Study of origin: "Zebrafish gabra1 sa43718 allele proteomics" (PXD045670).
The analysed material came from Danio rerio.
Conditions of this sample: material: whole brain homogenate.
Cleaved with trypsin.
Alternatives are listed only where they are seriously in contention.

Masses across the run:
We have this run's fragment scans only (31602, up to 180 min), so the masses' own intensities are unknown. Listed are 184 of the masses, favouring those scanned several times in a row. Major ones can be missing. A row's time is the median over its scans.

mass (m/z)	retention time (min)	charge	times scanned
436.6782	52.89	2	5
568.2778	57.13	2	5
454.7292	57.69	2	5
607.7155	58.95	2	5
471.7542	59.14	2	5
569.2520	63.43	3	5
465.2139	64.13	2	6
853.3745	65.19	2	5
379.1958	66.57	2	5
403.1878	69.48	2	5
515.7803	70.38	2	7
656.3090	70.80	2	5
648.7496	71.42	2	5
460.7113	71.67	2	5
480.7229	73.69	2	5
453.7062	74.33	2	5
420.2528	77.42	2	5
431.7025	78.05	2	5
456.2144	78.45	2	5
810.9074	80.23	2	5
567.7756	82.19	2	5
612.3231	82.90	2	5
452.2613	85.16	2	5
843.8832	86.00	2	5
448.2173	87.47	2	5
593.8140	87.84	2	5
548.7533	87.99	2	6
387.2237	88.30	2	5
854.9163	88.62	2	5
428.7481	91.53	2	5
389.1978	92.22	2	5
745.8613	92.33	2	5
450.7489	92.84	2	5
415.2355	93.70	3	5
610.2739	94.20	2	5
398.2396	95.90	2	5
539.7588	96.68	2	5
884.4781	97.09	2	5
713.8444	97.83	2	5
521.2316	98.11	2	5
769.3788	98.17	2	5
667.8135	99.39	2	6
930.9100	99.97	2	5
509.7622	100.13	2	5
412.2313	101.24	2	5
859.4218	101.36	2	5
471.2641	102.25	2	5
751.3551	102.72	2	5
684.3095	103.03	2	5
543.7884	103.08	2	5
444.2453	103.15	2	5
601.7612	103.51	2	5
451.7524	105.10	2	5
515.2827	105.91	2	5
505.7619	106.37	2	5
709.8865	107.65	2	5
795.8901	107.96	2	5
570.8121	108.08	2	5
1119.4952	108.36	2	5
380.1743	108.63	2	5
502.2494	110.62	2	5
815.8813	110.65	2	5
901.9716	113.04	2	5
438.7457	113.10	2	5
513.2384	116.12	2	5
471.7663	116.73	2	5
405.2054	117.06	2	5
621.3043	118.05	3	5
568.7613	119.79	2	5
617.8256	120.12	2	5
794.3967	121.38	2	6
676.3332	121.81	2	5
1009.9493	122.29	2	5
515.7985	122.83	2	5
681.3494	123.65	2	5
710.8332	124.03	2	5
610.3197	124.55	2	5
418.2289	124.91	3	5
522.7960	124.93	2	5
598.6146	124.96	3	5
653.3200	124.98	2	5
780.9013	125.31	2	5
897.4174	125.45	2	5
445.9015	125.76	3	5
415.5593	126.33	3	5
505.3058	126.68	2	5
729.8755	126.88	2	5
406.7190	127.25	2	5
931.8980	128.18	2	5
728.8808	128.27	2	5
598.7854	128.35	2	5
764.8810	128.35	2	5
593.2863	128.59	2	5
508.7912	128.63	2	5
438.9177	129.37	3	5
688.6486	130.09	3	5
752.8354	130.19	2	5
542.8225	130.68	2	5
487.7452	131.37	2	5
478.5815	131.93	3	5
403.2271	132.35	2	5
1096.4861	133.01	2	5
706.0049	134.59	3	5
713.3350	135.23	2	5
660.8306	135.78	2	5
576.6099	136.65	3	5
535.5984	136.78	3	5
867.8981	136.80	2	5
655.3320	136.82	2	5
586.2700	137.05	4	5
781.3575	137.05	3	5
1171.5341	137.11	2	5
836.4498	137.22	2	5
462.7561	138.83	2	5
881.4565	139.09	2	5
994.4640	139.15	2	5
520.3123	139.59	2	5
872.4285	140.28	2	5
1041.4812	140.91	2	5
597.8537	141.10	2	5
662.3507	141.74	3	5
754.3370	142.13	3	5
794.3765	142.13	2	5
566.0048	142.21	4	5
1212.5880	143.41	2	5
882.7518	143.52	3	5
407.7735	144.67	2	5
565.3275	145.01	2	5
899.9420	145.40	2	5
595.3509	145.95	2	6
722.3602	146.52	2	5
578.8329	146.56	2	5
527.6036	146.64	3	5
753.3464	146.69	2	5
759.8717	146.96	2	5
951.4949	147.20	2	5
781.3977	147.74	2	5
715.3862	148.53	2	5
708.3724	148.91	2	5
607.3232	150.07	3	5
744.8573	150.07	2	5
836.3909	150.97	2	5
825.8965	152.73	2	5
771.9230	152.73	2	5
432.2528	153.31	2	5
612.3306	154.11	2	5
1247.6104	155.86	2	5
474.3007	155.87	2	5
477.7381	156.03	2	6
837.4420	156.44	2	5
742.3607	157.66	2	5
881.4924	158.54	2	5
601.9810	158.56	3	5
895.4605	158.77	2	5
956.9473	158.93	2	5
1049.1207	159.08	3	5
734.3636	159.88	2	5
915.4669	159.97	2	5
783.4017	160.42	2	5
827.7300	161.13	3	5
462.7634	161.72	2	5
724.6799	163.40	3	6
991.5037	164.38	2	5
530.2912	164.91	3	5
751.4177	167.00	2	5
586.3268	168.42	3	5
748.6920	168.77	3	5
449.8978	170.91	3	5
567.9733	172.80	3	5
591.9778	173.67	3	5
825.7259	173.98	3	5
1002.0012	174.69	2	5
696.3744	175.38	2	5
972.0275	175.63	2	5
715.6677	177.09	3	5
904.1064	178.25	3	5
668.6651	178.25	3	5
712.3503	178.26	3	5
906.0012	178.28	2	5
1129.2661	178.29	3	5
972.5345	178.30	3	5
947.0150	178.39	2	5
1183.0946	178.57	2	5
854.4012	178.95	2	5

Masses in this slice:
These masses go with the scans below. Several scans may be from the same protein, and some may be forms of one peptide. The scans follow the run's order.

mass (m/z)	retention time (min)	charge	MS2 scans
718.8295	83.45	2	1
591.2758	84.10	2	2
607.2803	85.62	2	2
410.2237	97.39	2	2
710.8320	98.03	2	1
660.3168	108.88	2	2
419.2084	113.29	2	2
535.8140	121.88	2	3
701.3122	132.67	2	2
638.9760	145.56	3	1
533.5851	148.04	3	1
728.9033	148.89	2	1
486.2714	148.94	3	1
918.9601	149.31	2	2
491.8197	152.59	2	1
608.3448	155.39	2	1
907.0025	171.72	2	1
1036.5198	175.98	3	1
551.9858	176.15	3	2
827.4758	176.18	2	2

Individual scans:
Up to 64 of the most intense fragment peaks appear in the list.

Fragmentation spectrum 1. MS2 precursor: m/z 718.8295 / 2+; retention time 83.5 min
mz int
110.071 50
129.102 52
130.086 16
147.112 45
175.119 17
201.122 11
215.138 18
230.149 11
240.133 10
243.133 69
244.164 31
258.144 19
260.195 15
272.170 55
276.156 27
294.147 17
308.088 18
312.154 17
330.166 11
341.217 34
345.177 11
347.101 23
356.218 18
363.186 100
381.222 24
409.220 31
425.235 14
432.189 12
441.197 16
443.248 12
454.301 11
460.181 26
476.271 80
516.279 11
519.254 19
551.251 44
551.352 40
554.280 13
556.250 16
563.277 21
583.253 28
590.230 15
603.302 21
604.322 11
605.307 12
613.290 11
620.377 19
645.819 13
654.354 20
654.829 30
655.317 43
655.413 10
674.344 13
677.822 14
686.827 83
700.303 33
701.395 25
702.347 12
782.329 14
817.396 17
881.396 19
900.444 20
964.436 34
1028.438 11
Potential peptides:
1. ASLHM(ox)VSDAAGSM(ox)K (confidence 90%)
Source protein: Macrophage-capping protein (scinla, A0JMJ1)
Marked peaks: 147.112 is y1; 294.147 is y2; 782.329 is y8; 881.396 is y9; 441.197 is y9^2; 1028.438 is y10; 583.253 is y11^2; 409.220 is b4; 556.250 is b5; 655.317 is b6; 129.102 is y1-H2O; 130.086 is y1-NH3; 230.149 is y2-CH4SO; 817.396 is y9-CH4SO; 432.189 is y9-H2O^2; 964.436 is y10-CH4SO; 551.251 is y11-CH4SO^2; 244.164 is a3; 381.222 is a4; 686.827 is precursor-CH4SO^2; 110.071 is imm(H)

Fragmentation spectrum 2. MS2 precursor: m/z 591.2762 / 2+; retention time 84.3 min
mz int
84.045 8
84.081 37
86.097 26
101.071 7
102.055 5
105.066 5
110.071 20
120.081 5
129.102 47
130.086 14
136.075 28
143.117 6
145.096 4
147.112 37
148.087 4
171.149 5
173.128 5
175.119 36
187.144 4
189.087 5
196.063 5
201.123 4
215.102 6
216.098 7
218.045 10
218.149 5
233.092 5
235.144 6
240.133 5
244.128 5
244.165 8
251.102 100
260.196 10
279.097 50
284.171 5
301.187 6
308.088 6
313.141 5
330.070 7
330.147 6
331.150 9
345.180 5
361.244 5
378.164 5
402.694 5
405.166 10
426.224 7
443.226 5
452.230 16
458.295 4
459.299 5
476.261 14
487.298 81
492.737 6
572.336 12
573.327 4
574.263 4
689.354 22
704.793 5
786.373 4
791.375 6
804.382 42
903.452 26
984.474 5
Potential peptides:
1. DYVDSDPSKR (confidence 99%)
Source protein: Macrophage-capping protein (scinla, A0JMJ1)
Marked peaks: 175.119 is y1; 487.298 is y4; 689.354 is y6; 345.180 is y6^2; 804.382 is y7; 402.694 is y7^2; 903.452 is y8; 452.230 is y8^2; 279.097 is b2; 378.164 is b3; 786.373 is y7-H2O; 443.226 is y8-H2O^2; 251.102 is a2; 215.102 is int(VD); 84.081 is imm(K-NH3); 136.075 is imm(Y)

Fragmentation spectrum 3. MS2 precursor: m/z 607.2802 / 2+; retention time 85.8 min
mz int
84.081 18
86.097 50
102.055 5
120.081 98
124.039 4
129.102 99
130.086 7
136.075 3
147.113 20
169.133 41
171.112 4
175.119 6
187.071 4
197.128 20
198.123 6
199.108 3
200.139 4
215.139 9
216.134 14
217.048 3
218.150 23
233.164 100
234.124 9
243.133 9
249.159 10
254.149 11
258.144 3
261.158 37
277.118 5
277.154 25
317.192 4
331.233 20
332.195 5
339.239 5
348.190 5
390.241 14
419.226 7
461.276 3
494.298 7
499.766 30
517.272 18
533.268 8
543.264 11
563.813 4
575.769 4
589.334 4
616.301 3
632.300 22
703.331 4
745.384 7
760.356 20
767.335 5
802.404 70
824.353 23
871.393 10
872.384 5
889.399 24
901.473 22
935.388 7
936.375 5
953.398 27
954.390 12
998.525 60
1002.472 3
Potential peptides:
1. FLEGSM(ox)NSANK (confidence 99%)
Source protein: Ran-specific GTPase-activating protein (ranbp1, Q6NWK3)
Marked peaks: 147.113 is y1; 332.195 is y3; 419.226 is y4; 533.268 is y5; 767.335 is y7; 824.353 is y8; 261.158 is b2; 953.398 is b9; 129.102 is y1-H2O; 130.086 is y1-NH3; 616.301 is y6-CH4SO; 703.331 is y7-CH4SO; 760.356 is y8-CH4SO; 889.399 is y9-CH4SO; 935.388 is b9-H2O; 936.375 is b9-NH3; 233.164 is a2; 84.081 is imm(K-NH3); 86.097 is imm(L/I); 102.055 is imm(E); 120.081 is imm(F)

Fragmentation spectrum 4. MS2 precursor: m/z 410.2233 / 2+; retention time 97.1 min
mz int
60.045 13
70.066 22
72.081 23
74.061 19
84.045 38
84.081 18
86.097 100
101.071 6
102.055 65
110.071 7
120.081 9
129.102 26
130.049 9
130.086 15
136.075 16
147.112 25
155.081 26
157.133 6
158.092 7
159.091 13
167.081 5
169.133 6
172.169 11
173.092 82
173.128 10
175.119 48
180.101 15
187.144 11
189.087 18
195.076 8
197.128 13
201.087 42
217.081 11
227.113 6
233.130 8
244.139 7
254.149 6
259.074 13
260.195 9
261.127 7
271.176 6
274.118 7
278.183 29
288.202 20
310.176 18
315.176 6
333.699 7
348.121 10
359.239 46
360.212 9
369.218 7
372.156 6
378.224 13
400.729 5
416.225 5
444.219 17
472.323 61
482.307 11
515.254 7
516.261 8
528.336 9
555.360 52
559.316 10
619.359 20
Potential peptides:
1. AEM(ox)LAIR (confidence 99%)
Source protein: Ran-specific GTPase-activating protein (ranbp1, Q6NWK3)
Marked peaks: 175.119 is y1; 288.202 is y2; 359.239 is y3; 472.323 is y4; 619.359 is y5; 201.087 is b2; 348.121 is b3; 158.092 is y1-NH3; 271.176 is y2-NH3; 555.360 is y5-CH4SO; 173.092 is a2; 378.224 is precursor-CH4SO^2; 84.045 is imm(E-H2O); 86.097 is imm(L/I); 102.055 is imm(E)

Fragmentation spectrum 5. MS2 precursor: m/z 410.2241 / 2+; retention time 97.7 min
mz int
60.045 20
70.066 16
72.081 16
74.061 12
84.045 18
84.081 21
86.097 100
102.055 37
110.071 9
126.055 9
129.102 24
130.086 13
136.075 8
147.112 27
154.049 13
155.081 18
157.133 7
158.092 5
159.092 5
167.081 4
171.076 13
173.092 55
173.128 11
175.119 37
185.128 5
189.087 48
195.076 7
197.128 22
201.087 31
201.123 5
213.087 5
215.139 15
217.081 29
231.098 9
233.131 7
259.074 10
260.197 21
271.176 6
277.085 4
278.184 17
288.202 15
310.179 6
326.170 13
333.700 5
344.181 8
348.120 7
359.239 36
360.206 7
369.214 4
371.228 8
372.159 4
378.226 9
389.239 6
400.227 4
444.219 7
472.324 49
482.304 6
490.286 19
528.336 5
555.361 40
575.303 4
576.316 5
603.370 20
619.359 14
The same precursor as scan 4. Recurring here: scan 4's b2, b3, y1, y2, y3, y4 and y5.
Potential peptides:
1. AEM(ox)LAIR (confidence 98%)
Source protein: Ran-specific GTPase-activating protein (ranbp1, Q6NWK3)
Marked peaks: 175.119 is y1; 288.202 is y2; 359.239 is y3; 472.324 is y4; 619.359 is y5; 310.179 is y5^2; 201.087 is b2; 348.120 is b3; 158.092 is y1-NH3; 271.176 is y2-NH3; 555.361 is y5-CH4SO; 278.184 is y5-CH4SO^2; 173.092 is a2; 378.226 is precursor-CH4SO^2; 84.045 is imm(E-H2O); 86.097 is imm(L/I); 102.055 is imm(E)

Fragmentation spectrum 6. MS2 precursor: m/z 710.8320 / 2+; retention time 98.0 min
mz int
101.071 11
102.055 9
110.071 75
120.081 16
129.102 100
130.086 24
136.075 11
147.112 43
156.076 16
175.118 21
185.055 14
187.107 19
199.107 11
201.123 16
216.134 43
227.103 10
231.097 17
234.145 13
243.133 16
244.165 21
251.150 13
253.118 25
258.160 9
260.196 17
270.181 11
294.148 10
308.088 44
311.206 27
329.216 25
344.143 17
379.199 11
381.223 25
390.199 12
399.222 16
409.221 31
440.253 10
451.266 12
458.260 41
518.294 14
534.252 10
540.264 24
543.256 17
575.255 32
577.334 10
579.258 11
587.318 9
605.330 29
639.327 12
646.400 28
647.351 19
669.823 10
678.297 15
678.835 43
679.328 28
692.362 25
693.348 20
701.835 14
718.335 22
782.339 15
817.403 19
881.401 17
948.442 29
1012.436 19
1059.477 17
Compared with scan 1, the neutral mass is about 16.00 Da lighter. Recurring here: that scan's b4, y1, y2, y8 and y9. Shifted by that mass, divided by the ion's charge: scan 1's b5 to 540.264, b6 to 639.327, y10 to 1012.436, y11^2 to 575.255.
Potential peptides:
1. ASLHMVSDAAGSM(ox)K (confidence 90%)
Source protein: Macrophage-capping protein (scinla, A0JMJ1)
Marked peaks: 147.112 is y1; 294.148 is y2; 782.339 is y8; 881.401 is y9; 1012.436 is y10; 575.255 is y11^2; 409.221 is b4; 540.264 is b5; 639.327 is b6; 129.102 is y1-H2O; 130.086 is y1-NH3; 718.335 is y8-CH4SO; 817.403 is y9-CH4SO; 948.442 is y10-CH4SO; 543.256 is y11-CH4SO^2; 244.165 is a3; 381.223 is a4; 678.835 is precursor-CH4SO^2; 110.071 is imm(H)

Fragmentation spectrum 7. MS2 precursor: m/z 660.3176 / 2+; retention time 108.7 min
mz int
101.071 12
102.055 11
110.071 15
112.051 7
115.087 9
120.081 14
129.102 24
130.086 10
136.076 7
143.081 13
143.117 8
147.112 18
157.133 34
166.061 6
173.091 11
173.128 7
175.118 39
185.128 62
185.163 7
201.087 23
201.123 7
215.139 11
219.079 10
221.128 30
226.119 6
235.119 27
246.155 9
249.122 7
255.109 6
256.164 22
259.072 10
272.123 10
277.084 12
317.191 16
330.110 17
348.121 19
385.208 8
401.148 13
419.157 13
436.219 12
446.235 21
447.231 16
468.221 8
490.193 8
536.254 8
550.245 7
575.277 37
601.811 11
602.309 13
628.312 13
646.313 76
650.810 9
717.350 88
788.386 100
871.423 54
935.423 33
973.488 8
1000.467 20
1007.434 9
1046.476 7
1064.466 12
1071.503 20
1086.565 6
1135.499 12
Potential peptides:
1. LAAEM(ox)AAAEEAAR (confidence 99%)
Source protein: SWI/SNF-related matrix-associated actin-dependent regulator of chromatin subfamily E member 1 (smarce1, A0A8M2BB53)
Marked peaks: 175.118 is y1; 246.155 is y2; 317.191 is y3; 446.235 is y4; 575.277 is y5; 646.313 is y6; 717.350 is y7; 788.386 is y8; 935.423 is y9; 1064.466 is y10; 1135.499 is y11; 185.128 is b2; 256.164 is b3; 385.208 is b4; 871.423 is y9-CH4SO; 1000.467 is y10-CH4SO; 1071.503 is y11-CH4SO; 157.133 is a2; 628.312 is precursor-CH4SO^2; 115.087 is int(AA-CO); 143.081 is int(AA); 173.091 is int(AE-CO); 201.087 is int(AE); 219.079 is int(M(ox)A); 259.072 is int(EM(ox)-H2O); 272.123 is int(AAE); 277.084 is int(EM(ox)); 330.110 is int(AEM(ox)-H2O); 348.121 is int(AEM(ox)); 419.157 is int(AAEM(ox)); 102.055 is imm(E)

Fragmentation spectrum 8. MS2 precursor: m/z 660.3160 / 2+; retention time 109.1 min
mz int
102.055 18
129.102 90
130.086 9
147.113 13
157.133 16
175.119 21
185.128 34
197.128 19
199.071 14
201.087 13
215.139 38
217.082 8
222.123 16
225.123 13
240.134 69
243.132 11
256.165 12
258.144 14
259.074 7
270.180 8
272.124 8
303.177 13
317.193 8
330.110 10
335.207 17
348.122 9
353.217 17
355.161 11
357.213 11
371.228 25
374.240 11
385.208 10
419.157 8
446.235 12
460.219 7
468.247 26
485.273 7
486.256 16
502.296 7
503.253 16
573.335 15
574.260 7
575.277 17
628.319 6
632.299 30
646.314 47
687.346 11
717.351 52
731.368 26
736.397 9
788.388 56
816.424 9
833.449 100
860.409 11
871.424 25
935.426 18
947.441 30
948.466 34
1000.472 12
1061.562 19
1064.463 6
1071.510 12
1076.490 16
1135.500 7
The same precursor as scan 7 and at about the same time. Recurring here: that scan's y4, y5, y6, y7, y8, y9, y10 and y11.
Potential peptides:
1. LAAEM(ox)AAAEEAAR (confidence 99%)
Source protein: SWI/SNF-related matrix-associated actin-dependent regulator of chromatin subfamily E member 1 (smarce1, A0A8M2BB53)
Marked peaks: 175.119 is y1; 317.193 is y3; 446.235 is y4; 575.277 is y5; 646.314 is y6; 717.351 is y7; 788.388 is y8; 935.426 is y9; 1064.463 is y10; 1135.500 is y11; 185.128 is b2; 256.165 is b3; 385.208 is b4; 871.424 is y9-CH4SO; 1000.472 is y10-CH4SO; 1071.510 is y11-CH4SO; 468.247 is b5-CH4SO; 157.133 is a2; 357.213 is a4; 628.319 is precursor-CH4SO^2; 272.124 is int(AAE); 330.110 is int(AEM(ox)-H2O); 348.122 is int(AEM(ox)); 419.157 is int(AAEM(ox)); 102.055 is imm(E)
Probably mixed in: EKLDPYAQNLK, charge 2, m/z 659.85; its peaks: 147.113 is y1; 258.144 is b2; 371.228 is b3; 374.240 is y3; 486.256 is b4; 502.296 is y4; 573.335 is y5; 736.397 is y6; 833.449 is y7; 1061.562 is y9

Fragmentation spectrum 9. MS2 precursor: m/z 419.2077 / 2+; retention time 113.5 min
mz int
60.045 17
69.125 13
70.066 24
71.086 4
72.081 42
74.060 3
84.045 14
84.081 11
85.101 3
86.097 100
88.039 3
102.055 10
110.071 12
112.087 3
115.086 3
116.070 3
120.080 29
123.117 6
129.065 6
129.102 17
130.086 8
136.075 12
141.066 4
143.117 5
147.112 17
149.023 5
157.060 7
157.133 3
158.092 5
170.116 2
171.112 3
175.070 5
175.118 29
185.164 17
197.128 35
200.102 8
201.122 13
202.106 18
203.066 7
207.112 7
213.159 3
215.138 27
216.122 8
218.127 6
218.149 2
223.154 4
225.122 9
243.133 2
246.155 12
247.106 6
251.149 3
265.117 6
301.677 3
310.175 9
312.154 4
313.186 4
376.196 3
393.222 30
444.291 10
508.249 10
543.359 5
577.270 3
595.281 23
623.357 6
Potential peptides:
1. ELSDFAR (confidence 65%)
2. EISDFAR (confidence 30%)
Source protein: eIF5-mimic protein 2-A (bzw1a, Q6PD83) (or a close relative)
Marked peaks (best match): 175.118 is y1; 246.155 is y2; 393.222 is y3; 508.249 is y4; 595.281 is y5; 243.133 is b2; 158.092 is y1-NH3; 376.196 is y3-NH3; 577.270 is y5-H2O; 225.122 is b2-H2O; 312.154 is b3-H2O; 102.055 is a1; 215.138 is a2; 175.070 is int(SD-CO); 201.122 is int(LS); 203.066 is int(SD); 60.045 is imm(S); 84.045 is imm(E-H2O); 86.097 is imm(L/I); 88.039 is imm(D); 112.087 is imm(R-NH3); 120.080 is imm(F)

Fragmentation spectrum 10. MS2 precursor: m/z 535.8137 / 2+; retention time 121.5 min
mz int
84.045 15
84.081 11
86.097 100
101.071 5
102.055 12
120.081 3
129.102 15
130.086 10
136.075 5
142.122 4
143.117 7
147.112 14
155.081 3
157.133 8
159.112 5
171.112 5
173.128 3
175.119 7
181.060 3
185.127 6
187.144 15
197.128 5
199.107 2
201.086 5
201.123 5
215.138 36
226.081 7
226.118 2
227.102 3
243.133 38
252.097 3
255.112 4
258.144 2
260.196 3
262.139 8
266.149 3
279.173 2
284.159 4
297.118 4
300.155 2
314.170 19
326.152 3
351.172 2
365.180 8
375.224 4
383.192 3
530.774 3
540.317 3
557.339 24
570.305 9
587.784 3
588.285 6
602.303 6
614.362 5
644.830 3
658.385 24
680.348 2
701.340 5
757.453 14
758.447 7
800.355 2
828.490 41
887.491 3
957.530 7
Potential peptides:
1. IEAVTPSVVR (confidence 99%)
Source protein: Mitochondrial-processing peptidase subunit beta (uqcrc1, Q6PBH6)
Marked peaks: 175.119 is y1; 557.339 is y5; 279.173 is y5^2; 658.385 is y6; 757.453 is y7; 828.490 is y8; 957.530 is y9; 243.133 is b2; 314.170 is b3; 540.317 is y5-NH3; 215.138 is a2; 143.117 is int(AV-CO); 171.112 is int(AV); 173.128 is int(VT-CO); 199.107 is int(TP); 201.086 is int(EA); 201.123 is int(VT); 266.149 is int(PSV-H2O); 284.159 is int(PSV); 300.155 is int(EAV); 84.045 is imm(E-H2O); 86.097 is imm(L/I); 102.055 is imm(E)

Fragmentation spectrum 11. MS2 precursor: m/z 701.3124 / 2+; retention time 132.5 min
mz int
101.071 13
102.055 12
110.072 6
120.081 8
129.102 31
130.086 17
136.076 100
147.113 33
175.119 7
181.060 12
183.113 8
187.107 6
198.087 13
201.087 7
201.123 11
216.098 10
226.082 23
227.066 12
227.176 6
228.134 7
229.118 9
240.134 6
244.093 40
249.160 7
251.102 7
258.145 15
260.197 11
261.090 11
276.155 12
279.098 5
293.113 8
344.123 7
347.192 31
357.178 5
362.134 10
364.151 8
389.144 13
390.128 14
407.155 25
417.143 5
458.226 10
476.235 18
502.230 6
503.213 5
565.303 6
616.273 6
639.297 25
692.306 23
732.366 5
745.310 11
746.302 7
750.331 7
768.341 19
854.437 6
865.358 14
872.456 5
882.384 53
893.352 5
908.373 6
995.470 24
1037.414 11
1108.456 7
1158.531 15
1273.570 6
Potential peptides:
1. QDYLNEYEAEK (confidence 99%)
Source protein: SWI/SNF-related matrix-associated actin-dependent regulator of chromatin subfamily E member 1 (smarce1, A0A8M2BB53)
Marked peaks: 147.113 is y1; 276.155 is y2; 347.192 is y3; 476.235 is y4; 639.297 is y5; 768.341 is y6; 882.384 is y7; 995.470 is y8; 1158.531 is y9; 244.093 is b2; 407.155 is b3; 129.102 is y1-H2O; 130.086 is y1-NH3; 258.145 is y2-H2O; 458.226 is y4-H2O; 750.331 is y6-H2O; 865.358 is y7-NH3; 226.082 is b2-H2O; 227.066 is b2-NH3; 389.144 is b3-H2O; 390.128 is b3-NH3; 502.230 is b4-H2O; 503.213 is b4-NH3; 616.273 is b5-H2O; 745.310 is b6-H2O; 746.302 is b6-NH3; 908.373 is b7-H2O; 1037.414 is b8-H2O; 1108.456 is b9-H2O; 101.071 is a1; 216.098 is a2; 692.306 is precursor-H2O^2; 201.087 is int(EA); 228.134 is int(LN); 251.102 is int(DY-CO); 279.098 is int(DY); 293.113 is int(EY); 357.178 is int(LNE); 364.151 is int(YEA); 102.055 is imm(E); 136.076 is imm(Y)

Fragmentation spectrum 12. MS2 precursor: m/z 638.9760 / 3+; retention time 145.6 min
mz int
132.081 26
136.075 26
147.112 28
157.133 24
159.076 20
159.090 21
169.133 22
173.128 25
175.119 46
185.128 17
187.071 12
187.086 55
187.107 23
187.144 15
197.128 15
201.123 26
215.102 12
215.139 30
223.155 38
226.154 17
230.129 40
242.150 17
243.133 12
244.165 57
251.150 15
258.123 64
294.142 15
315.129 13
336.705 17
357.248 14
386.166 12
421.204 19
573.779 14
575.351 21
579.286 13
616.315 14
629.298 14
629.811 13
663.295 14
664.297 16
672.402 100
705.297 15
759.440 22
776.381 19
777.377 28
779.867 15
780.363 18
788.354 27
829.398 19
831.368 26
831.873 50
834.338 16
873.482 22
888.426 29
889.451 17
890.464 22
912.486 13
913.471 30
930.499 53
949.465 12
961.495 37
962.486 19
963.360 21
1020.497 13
Potential peptides:
1. AWVWNTHADFADEKPK (confidence 99%)
Source protein: Ran-specific GTPase-activating protein (ranbp1, Q6NWK3)
Marked peaks: 147.112 is y1; 244.165 is y2; 949.465 is y8; 1020.497 is y9; 579.286 is y10^2; 629.811 is y11^2; 779.867 is y13^2; 829.398 is y14^2; 258.123 is b2; 226.154 is y2-H2O; 242.150 is y4-H2O^2; 230.129 is a2; 159.090 is imm(W); 780.363 is y13^2 13C

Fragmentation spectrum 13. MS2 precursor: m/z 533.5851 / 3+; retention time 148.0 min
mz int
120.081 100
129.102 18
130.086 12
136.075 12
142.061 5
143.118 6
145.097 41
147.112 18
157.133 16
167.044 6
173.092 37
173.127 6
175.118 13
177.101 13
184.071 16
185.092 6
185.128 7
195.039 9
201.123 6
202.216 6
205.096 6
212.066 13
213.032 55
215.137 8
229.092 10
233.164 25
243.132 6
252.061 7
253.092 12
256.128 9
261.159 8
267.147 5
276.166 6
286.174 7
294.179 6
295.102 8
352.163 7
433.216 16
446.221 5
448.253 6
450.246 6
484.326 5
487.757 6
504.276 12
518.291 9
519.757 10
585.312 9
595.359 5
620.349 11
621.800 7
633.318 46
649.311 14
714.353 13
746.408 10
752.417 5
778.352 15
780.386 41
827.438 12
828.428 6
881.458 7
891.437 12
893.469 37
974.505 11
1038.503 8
Potential peptides:
1. NNGAGFFLEHM(ox)AFK (confidence 99%)
Source protein: Mitochondrial-processing peptidase subunit beta (uqcrc1, Q6PBH6)
Marked peaks: 147.112 is y1; 294.179 is y2; 649.311 is y5; 778.352 is y6; 891.437 is y7; 446.221 is y7^2; 1038.503 is y8; 519.757 is y8^2; 621.800 is y10^2; 229.092 is b2; 129.102 is y1-H2O; 130.086 is y1-NH3; 448.253 is y4-CH4SO; 585.312 is y5-CH4SO; 714.353 is y6-CH4SO; 827.438 is y7-CH4SO; 974.505 is y8-CH4SO; 487.757 is y8-CH4SO^2; 212.066 is b2-NH3; 352.163 is int(GFF); 120.081 is imm(F)
Probably mixed in: TALFEEISR, charge 2, m/z 533.28; its peaks: 173.092 is b2; 175.118 is y1; 286.174 is b3; 504.276 is y4; 633.318 is y5; 780.386 is y6; 893.469 is y7

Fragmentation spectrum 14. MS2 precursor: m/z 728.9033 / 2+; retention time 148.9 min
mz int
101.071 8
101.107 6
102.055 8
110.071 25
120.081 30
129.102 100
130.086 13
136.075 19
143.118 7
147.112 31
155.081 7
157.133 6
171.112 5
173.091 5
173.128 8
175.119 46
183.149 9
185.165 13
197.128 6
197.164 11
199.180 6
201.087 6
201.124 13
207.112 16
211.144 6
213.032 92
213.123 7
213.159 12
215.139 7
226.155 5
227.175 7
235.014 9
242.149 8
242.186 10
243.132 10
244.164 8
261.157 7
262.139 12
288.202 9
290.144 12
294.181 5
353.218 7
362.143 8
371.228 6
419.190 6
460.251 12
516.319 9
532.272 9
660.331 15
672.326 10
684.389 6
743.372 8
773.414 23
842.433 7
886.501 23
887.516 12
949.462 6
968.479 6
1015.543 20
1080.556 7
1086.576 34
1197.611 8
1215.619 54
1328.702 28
Potential peptides:
1. KLEAELLQIEDR (confidence 99%)
Source protein: SWI/SNF-related matrix-associated actin-dependent regulator of chromatin subfamily E member 1 (smarce1, A0A8M2BB53)
Marked peaks: 175.119 is y1; 290.144 is y2; 419.190 is y3; 532.272 is y4; 660.331 is y5; 773.414 is y6; 886.501 is y7; 1015.543 is y8; 1086.576 is y9; 1215.619 is y10; 1328.702 is y11; 242.186 is b2; 371.228 is b3; 684.389 is b6; 1197.611 is y10-H2O; 353.218 is b3-H2O; 101.107 is a1; 101.071 is imm(Q); 102.055 is imm(E)

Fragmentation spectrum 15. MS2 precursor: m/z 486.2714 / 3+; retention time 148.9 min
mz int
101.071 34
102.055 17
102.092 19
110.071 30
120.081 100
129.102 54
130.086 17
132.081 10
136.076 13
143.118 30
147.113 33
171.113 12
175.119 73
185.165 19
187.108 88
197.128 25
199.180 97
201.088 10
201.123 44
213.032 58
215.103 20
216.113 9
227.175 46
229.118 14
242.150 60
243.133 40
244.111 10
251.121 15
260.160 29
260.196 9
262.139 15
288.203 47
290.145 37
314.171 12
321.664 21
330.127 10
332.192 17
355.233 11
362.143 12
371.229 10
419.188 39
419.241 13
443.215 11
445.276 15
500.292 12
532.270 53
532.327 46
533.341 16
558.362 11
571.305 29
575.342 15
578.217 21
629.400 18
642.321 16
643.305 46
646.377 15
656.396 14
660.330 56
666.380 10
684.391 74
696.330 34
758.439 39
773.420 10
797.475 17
The same neutral mass as scan 14, in a different charge state and at about the same time. Shared peaks include that scan's b3, b6, y1, y2, y3, y4, y5 and y6.
Potential peptides:
1. KLEAELLQIEDR (confidence 99%)
Source protein: SWI/SNF-related matrix-associated actin-dependent regulator of chromatin subfamily E member 1 (smarce1, A0A8M2BB53)
Marked peaks: 175.119 is y1; 290.145 is y2; 419.188 is y3; 532.270 is y4; 660.330 is y5; 773.420 is y6; 371.229 is b3; 571.305 is b5; 684.391 is b6; 797.475 is b7; 642.321 is y5-H2O; 643.305 is y5-NH3; 321.664 is y5-H2O^2; 666.380 is b6-H2O; 656.396 is a6; 314.171 is int(LEA); 330.127 is int(EAE); 355.233 is int(LLQ); 443.215 is int(LEAE); 101.071 is imm(Q); 102.055 is imm(E)
Probably mixed in: DVEALLNAK, charge 2, m/z 486.77; its peaks: 147.113 is y1; 215.103 is b2; 332.192 is y3; 445.276 is y4; 558.362 is y5; 629.400 is y6; 758.439 is y7

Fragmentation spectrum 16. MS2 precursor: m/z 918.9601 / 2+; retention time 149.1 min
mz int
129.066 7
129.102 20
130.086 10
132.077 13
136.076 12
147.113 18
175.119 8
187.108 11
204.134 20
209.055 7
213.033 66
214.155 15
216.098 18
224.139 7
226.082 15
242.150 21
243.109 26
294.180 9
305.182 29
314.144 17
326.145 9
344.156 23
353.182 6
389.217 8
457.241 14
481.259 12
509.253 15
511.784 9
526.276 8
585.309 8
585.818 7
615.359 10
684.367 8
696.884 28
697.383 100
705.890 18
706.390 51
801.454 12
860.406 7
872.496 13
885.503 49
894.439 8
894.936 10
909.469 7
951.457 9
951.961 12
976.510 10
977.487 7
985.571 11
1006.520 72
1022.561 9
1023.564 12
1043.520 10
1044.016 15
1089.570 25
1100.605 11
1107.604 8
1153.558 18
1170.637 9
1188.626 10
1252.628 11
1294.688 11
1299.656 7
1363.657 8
Potential peptides:
1. NTQIQVM(ox)PGGGETTLFK (confidence 99%)
Source protein: Macrophage-capping protein (scinla, A0JMJ1)
Marked peaks: 147.113 is y1; 294.180 is y2; 909.469 is y9; 1006.520 is y10; 1153.558 is y11; 1252.628 is y12; 216.098 is b2; 344.156 is b3; 457.241 is b4; 684.367 is b6; 129.102 is y1-H2O; 130.086 is y1-NH3; 1188.626 is y12-CH4SO; 1363.657 is y13-NH3; 326.145 is b3-H2O

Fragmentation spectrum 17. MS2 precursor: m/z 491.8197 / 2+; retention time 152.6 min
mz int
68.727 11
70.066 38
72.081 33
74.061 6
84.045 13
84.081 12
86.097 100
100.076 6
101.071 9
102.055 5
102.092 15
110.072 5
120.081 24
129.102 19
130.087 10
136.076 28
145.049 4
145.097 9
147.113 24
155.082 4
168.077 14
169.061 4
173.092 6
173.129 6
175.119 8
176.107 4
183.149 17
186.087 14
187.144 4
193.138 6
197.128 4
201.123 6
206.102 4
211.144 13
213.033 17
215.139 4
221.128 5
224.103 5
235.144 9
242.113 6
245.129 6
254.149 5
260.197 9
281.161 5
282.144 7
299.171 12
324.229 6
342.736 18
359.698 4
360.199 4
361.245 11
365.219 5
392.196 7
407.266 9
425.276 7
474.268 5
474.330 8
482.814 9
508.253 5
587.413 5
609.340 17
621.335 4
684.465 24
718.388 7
Potential peptides:
1. QGIPIITIK (confidence 99%)
Source protein: Macrophage-capping protein (scinla, A0JMJ1)
Marked peaks: 147.113 is y1; 260.197 is y2; 361.245 is y3; 474.330 is y4; 587.413 is y5; 684.465 is y6; 342.736 is y6^2; 186.087 is b2; 299.171 is b3; 129.102 is y1-H2O; 130.087 is y1-NH3; 168.077 is b2-H2O; 169.061 is b2-NH3; 281.161 is b3-H2O; 282.144 is b3-NH3; 101.071 is a1; 482.814 is precursor-H2O^2; 183.149 is int(IP-CO); 187.144 is int(IT-CO); 197.128 is int(IT-H2O); 211.144 is int(IP); 215.139 is int(IT); 324.229 is int(IPI); 425.276 is int(PIIT); 70.066 is imm(P); 74.061 is imm(T); 84.045 is imm(Q-NH3); 84.081 is imm(K-NH3); 86.097 is imm(L/I)

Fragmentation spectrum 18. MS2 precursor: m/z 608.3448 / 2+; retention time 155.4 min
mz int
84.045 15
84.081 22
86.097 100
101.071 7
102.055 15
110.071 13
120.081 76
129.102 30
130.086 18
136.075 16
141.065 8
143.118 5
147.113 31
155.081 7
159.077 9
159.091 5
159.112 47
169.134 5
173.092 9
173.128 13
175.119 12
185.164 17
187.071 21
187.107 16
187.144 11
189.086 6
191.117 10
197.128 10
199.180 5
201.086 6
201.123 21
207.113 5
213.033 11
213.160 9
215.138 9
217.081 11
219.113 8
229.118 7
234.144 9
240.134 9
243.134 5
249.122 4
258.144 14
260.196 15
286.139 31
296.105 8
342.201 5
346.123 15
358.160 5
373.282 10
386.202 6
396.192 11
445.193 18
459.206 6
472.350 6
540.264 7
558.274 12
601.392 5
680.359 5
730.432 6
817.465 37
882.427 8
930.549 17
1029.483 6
Potential peptides:
1. ADVLSEEVILK (confidence 99%)
Source protein: eIF5-mimic protein 2-A (bzw1a, Q6PD83)
Marked peaks: 147.113 is y1; 260.196 is y2; 373.282 is y3; 472.350 is y4; 601.392 is y5; 730.432 is y6; 817.465 is y7; 930.549 is y8; 187.071 is b2; 286.139 is b3; 129.102 is y1-H2O; 130.086 is y1-NH3; 159.077 is a2; 258.144 is a3; 342.201 is int(EVI); 346.123 is int(SEE); 358.160 is int(EEV); 445.193 is int(SEEV); 459.206 is int(LSEE); 84.045 is imm(E-H2O); 84.081 is imm(K-NH3); 86.097 is imm(L/I); 102.055 is imm(E)

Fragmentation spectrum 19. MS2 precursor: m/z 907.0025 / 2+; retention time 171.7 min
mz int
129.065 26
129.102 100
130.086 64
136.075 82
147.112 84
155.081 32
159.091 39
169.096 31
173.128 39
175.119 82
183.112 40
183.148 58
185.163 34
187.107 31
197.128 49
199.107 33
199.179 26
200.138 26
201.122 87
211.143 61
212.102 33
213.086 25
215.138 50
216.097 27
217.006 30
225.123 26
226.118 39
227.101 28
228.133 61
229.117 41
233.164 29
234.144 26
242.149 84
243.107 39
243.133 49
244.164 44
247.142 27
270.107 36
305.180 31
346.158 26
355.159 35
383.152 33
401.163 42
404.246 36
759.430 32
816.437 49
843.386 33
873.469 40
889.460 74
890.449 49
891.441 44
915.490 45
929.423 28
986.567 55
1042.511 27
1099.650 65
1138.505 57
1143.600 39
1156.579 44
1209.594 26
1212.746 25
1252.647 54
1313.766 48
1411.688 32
Potential peptides:
1. EVGDVTILINNAGIVTGK (confidence 90%)
Source protein: Epidermal retinol dehydrogenase 2 (sdr16c5b, Q7SZ49)
Marked peaks: 147.112 is y1; 305.180 is y3; 404.246 is y4; 759.430 is y8; 873.469 is y9; 986.567 is y10; 1099.650 is y11; 1313.766 is y13; 229.117 is b2; 401.163 is b4; 129.102 is y1-H2O; 130.086 is y1-NH3; 187.107 is y2-NH3; 383.152 is b4-H2O; 201.122 is a2; 242.149 is int(AGI); 243.107 is int(NAG)

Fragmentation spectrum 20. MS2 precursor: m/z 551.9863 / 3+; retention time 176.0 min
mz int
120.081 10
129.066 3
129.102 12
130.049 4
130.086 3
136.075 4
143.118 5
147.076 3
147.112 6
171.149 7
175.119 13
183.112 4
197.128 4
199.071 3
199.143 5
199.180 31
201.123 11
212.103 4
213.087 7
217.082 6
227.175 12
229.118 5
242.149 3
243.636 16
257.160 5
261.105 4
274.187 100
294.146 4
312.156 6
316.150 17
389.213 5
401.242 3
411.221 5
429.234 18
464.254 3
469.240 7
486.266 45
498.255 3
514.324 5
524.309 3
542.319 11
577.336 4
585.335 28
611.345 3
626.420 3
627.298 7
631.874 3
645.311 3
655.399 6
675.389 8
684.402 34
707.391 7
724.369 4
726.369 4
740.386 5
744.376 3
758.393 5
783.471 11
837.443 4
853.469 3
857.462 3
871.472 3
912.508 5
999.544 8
Potential peptides:
1. LISDILSEVVVPDVR (confidence 99%)
Source protein: SWI/SNF-related matrix-associated actin-dependent regulator of chromatin subfamily E member 1 (smarce1, A0A8M2BB53)
Marked peaks: 175.119 is y1; 274.187 is y2; 389.213 is y3; 486.266 is y4; 243.636 is y4^2; 585.335 is y5; 684.402 is y6; 783.471 is y7; 912.508 is y8; 999.544 is y9; 227.175 is b2; 429.234 is b4; 542.319 is b5; 655.399 is b6; 871.472 is b8; 257.160 is y2-NH3; 469.240 is y4-NH3; 411.221 is b4-H2O; 524.309 is b5-H2O; 853.469 is b8-H2O; 199.180 is a2; 401.242 is a4; 514.324 is a5; 171.149 is int(VV-CO); 183.112 is int(IS-H2O); 197.128 is int(VP); 199.071 is int(SE-H2O); 199.143 is int(VV); 201.123 is int(IS); 213.087 is int(PD); 217.082 is int(SE); 229.118 is int(DI); 312.156 is int(VPD); 316.150 is int(ISD)

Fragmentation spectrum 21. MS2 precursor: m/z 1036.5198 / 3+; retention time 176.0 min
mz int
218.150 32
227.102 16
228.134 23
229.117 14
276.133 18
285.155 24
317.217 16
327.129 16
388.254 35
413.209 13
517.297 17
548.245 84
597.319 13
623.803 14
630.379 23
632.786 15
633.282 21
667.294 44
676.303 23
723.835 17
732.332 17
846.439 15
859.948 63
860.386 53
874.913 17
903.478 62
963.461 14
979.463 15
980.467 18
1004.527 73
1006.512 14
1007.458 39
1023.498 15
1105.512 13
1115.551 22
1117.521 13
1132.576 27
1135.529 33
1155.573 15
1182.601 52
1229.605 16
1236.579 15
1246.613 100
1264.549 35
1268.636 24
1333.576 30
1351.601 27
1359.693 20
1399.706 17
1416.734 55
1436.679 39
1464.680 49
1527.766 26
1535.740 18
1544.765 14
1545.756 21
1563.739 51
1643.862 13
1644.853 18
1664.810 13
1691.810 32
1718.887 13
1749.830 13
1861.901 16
Potential peptides:
1. ERFDPSQFQESIVQGLNQTGTDLEAVAK (confidence 99%)
Source protein: eIF5-mimic protein 2-A (bzw1a, Q6PD83) (or a close relative)
Marked peaks: 218.150 is y2; 317.217 is y3; 388.254 is y4; 517.297 is y5; 630.379 is y6; 903.478 is y9; 1004.527 is y10; 1132.576 is y11; 1246.613 is y12; 1359.693 is y13; 1416.734 is y14; 1544.765 is y15; 1643.862 is y16; 548.245 is b4; 732.332 is b6; 860.386 is b7; 1007.458 is b8; 1135.529 is b9; 1264.549 is b10; 632.786 is b10^2; 1351.601 is b11; 676.303 is b11^2; 1464.680 is b12; 1563.739 is b13; 1691.810 is b14; 874.913 is b15^2; 1861.901 is b16; 1115.551 is y11-NH3; 1229.605 is y12-NH3; 1399.706 is y14-NH3; 1527.766 is y15-NH3; 1117.521 is b9-H2O; 1333.576 is b11-H2O; 667.294 is b11-H2O^2; 723.835 is b12-H2O^2; 1545.756 is b13-H2O; 979.463 is b17-H2O^2; 1436.679 is b26-H2O^2; 1535.740 is a13; 228.134 is int(VQ); 229.117 is int(DL); 276.133 is int(QF); 285.155 is int(VQG); 1644.853 is y16 13C

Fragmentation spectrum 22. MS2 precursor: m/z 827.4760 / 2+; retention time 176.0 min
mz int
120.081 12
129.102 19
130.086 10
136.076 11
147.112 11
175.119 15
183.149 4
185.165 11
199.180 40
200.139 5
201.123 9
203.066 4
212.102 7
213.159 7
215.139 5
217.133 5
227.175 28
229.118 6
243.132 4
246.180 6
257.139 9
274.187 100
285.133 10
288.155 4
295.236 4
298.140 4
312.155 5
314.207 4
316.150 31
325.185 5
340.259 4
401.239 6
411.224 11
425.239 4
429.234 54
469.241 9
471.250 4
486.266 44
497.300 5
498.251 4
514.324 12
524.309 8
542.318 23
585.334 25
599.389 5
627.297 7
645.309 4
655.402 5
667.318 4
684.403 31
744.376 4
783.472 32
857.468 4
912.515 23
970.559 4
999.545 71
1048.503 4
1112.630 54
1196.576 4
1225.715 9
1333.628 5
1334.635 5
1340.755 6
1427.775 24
Same neutral mass as scan 20, in a different charge state and at about the same time. The peaks in common include that scan's y1, y2, y4, y5, y6, y7, y8 and y9.
Potential peptides:
1. LISDILSEVVVPDVR (confidence 99%)
Source protein: SWI/SNF-related matrix-associated actin-dependent regulator of chromatin subfamily E member 1 (smarce1, A0A8M2BB53)
Marked peaks: 175.119 is y1; 274.187 is y2; 486.266 is y4; 585.334 is y5; 684.403 is y6; 783.472 is y7; 912.515 is y8; 999.545 is y9; 1112.630 is y10; 1225.715 is y11; 1427.775 is y13; 227.175 is b2; 314.207 is b3; 429.234 is b4; 542.318 is b5; 655.402 is b6; 469.241 is y4-NH3; 411.224 is b4-H2O; 524.309 is b5-H2O; 199.180 is a2; 401.239 is a4; 514.324 is a5; 201.123 is int(IS); 203.066 is int(SD); 229.118 is int(DI); 298.140 is int(ISD-H2O); 312.155 is int(VPD); 316.150 is int(ISD)

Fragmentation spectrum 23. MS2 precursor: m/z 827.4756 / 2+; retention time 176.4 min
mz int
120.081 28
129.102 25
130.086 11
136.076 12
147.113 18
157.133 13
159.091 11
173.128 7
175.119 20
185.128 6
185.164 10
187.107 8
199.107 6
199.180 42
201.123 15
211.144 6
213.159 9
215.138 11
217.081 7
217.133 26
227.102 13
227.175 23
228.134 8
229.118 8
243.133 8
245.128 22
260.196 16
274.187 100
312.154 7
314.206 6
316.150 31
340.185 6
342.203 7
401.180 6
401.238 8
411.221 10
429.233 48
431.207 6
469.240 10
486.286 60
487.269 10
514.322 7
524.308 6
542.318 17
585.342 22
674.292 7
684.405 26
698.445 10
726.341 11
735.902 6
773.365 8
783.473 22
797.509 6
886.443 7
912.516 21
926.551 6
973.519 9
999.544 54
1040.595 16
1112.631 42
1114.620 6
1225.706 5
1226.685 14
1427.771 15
The same neutral mass as scan 20, in a different charge state and at about the same time. Shared peaks include scan 20's b4, b5, y1, y2, y6, y7, y8 and y9.
Potential peptides:
1. LISDILSEVVVPDVR (confidence 99%)
Source protein: SWI/SNF-related matrix-associated actin-dependent regulator of chromatin subfamily E member 1 (smarce1, A0A8M2BB53)
Marked peaks: 175.119 is y1; 274.187 is y2; 684.405 is y6; 783.473 is y7; 912.516 is y8; 999.544 is y9; 1112.631 is y10; 1225.706 is y11; 1427.771 is y13; 227.175 is b2; 314.206 is b3; 429.233 is b4; 542.318 is b5; 469.240 is y4-NH3; 411.221 is b4-H2O; 524.308 is b5-H2O; 199.180 is a2; 401.238 is a4; 514.322 is a5; 173.128 is int(IS-CO); 201.123 is int(IS); 217.081 is int(SE); 229.118 is int(DI); 312.154 is int(VPD); 316.150 is int(ISD); 342.203 is int(DIL)

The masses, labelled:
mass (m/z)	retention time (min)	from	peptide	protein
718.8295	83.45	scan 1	ASLHM(ox)VSDAAGSM(ox)K	scinla
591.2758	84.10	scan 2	DYVDSDPSKR	scinla
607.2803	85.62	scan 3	FLEGSM(ox)NSANK	ranbp1
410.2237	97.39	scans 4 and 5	AEM(ox)LAIR	ranbp1
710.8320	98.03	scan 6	ASLHMVSDAAGSM(ox)K	scinla
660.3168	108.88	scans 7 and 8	LAAEM(ox)AAAEEAAR	smarce1
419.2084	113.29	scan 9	ELSDFAR (I or L uncertain)	bzw1a (or a close relative)
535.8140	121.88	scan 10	IEAVTPSVVR	uqcrc1
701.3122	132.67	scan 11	QDYLNEYEAEK	smarce1
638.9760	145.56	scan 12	AWVWNTHADFADEKPK	ranbp1
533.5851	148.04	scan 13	NNGAGFFLEHM(ox)AFK	uqcrc1
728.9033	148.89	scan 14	KLEAELLQIEDR	smarce1
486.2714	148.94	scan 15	KLEAELLQIEDR	smarce1
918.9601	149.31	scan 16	NTQIQVM(ox)PGGGETTLFK	scinla
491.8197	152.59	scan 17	QGIPIITIK	scinla
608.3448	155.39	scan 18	ADVLSEEVILK	bzw1a
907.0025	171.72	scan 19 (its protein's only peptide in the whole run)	EVGDVTILINNAGIVTGK	sdr16c5b (rests on one peptide)
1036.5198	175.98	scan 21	ERFDPSQFQESIVQGLNQTGTDLEAVAK	bzw1a (or a close relative)
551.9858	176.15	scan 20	LISDILSEVVVPDVR	smarce1
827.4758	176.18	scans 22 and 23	LISDILSEVVVPDVR	smarce1

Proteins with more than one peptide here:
- Scans 1, 2, 6, 16 and 17: 4 peptides of Macrophage-capping protein (scinla, A0JMJ1). These scans cover residues 242-255, 318-334 and 670-688 of its 720 residues.
- Scans 3, 4, 5 and 12: 3 peptides of Ran-specific GTPase-activating protein (ranbp1, Q6NWK3). These scans cover residues 119-141 and 165-175 of its 211 residues.
- Scans 7, 8, 11, 14, 15, 20, 22 and 23: 4 peptides of SWI/SNF-related matrix-associated actin-dependent regulator of chromatin subfamily E member 1 (smarce1, A0A8M2BB53). These scans cover residues 117-127, 206-220, 244-255 and 289-301 of its 426 residues.
- Scans 9, 18 and 21: 3 peptides of eIF5-mimic protein 2-A (bzw1a, Q6PD83). These scans cover residues 25-52, 240-246 and 369-379 of its 419 residues. 2 of the peptides could also come from a close relative.
- Scans 10 and 13: 2 peptides of Mitochondrial-processing peptidase subunit beta (uqcrc1, Q6PBH6). These scans cover residues 80-93 and 427-436 of its 474 residues.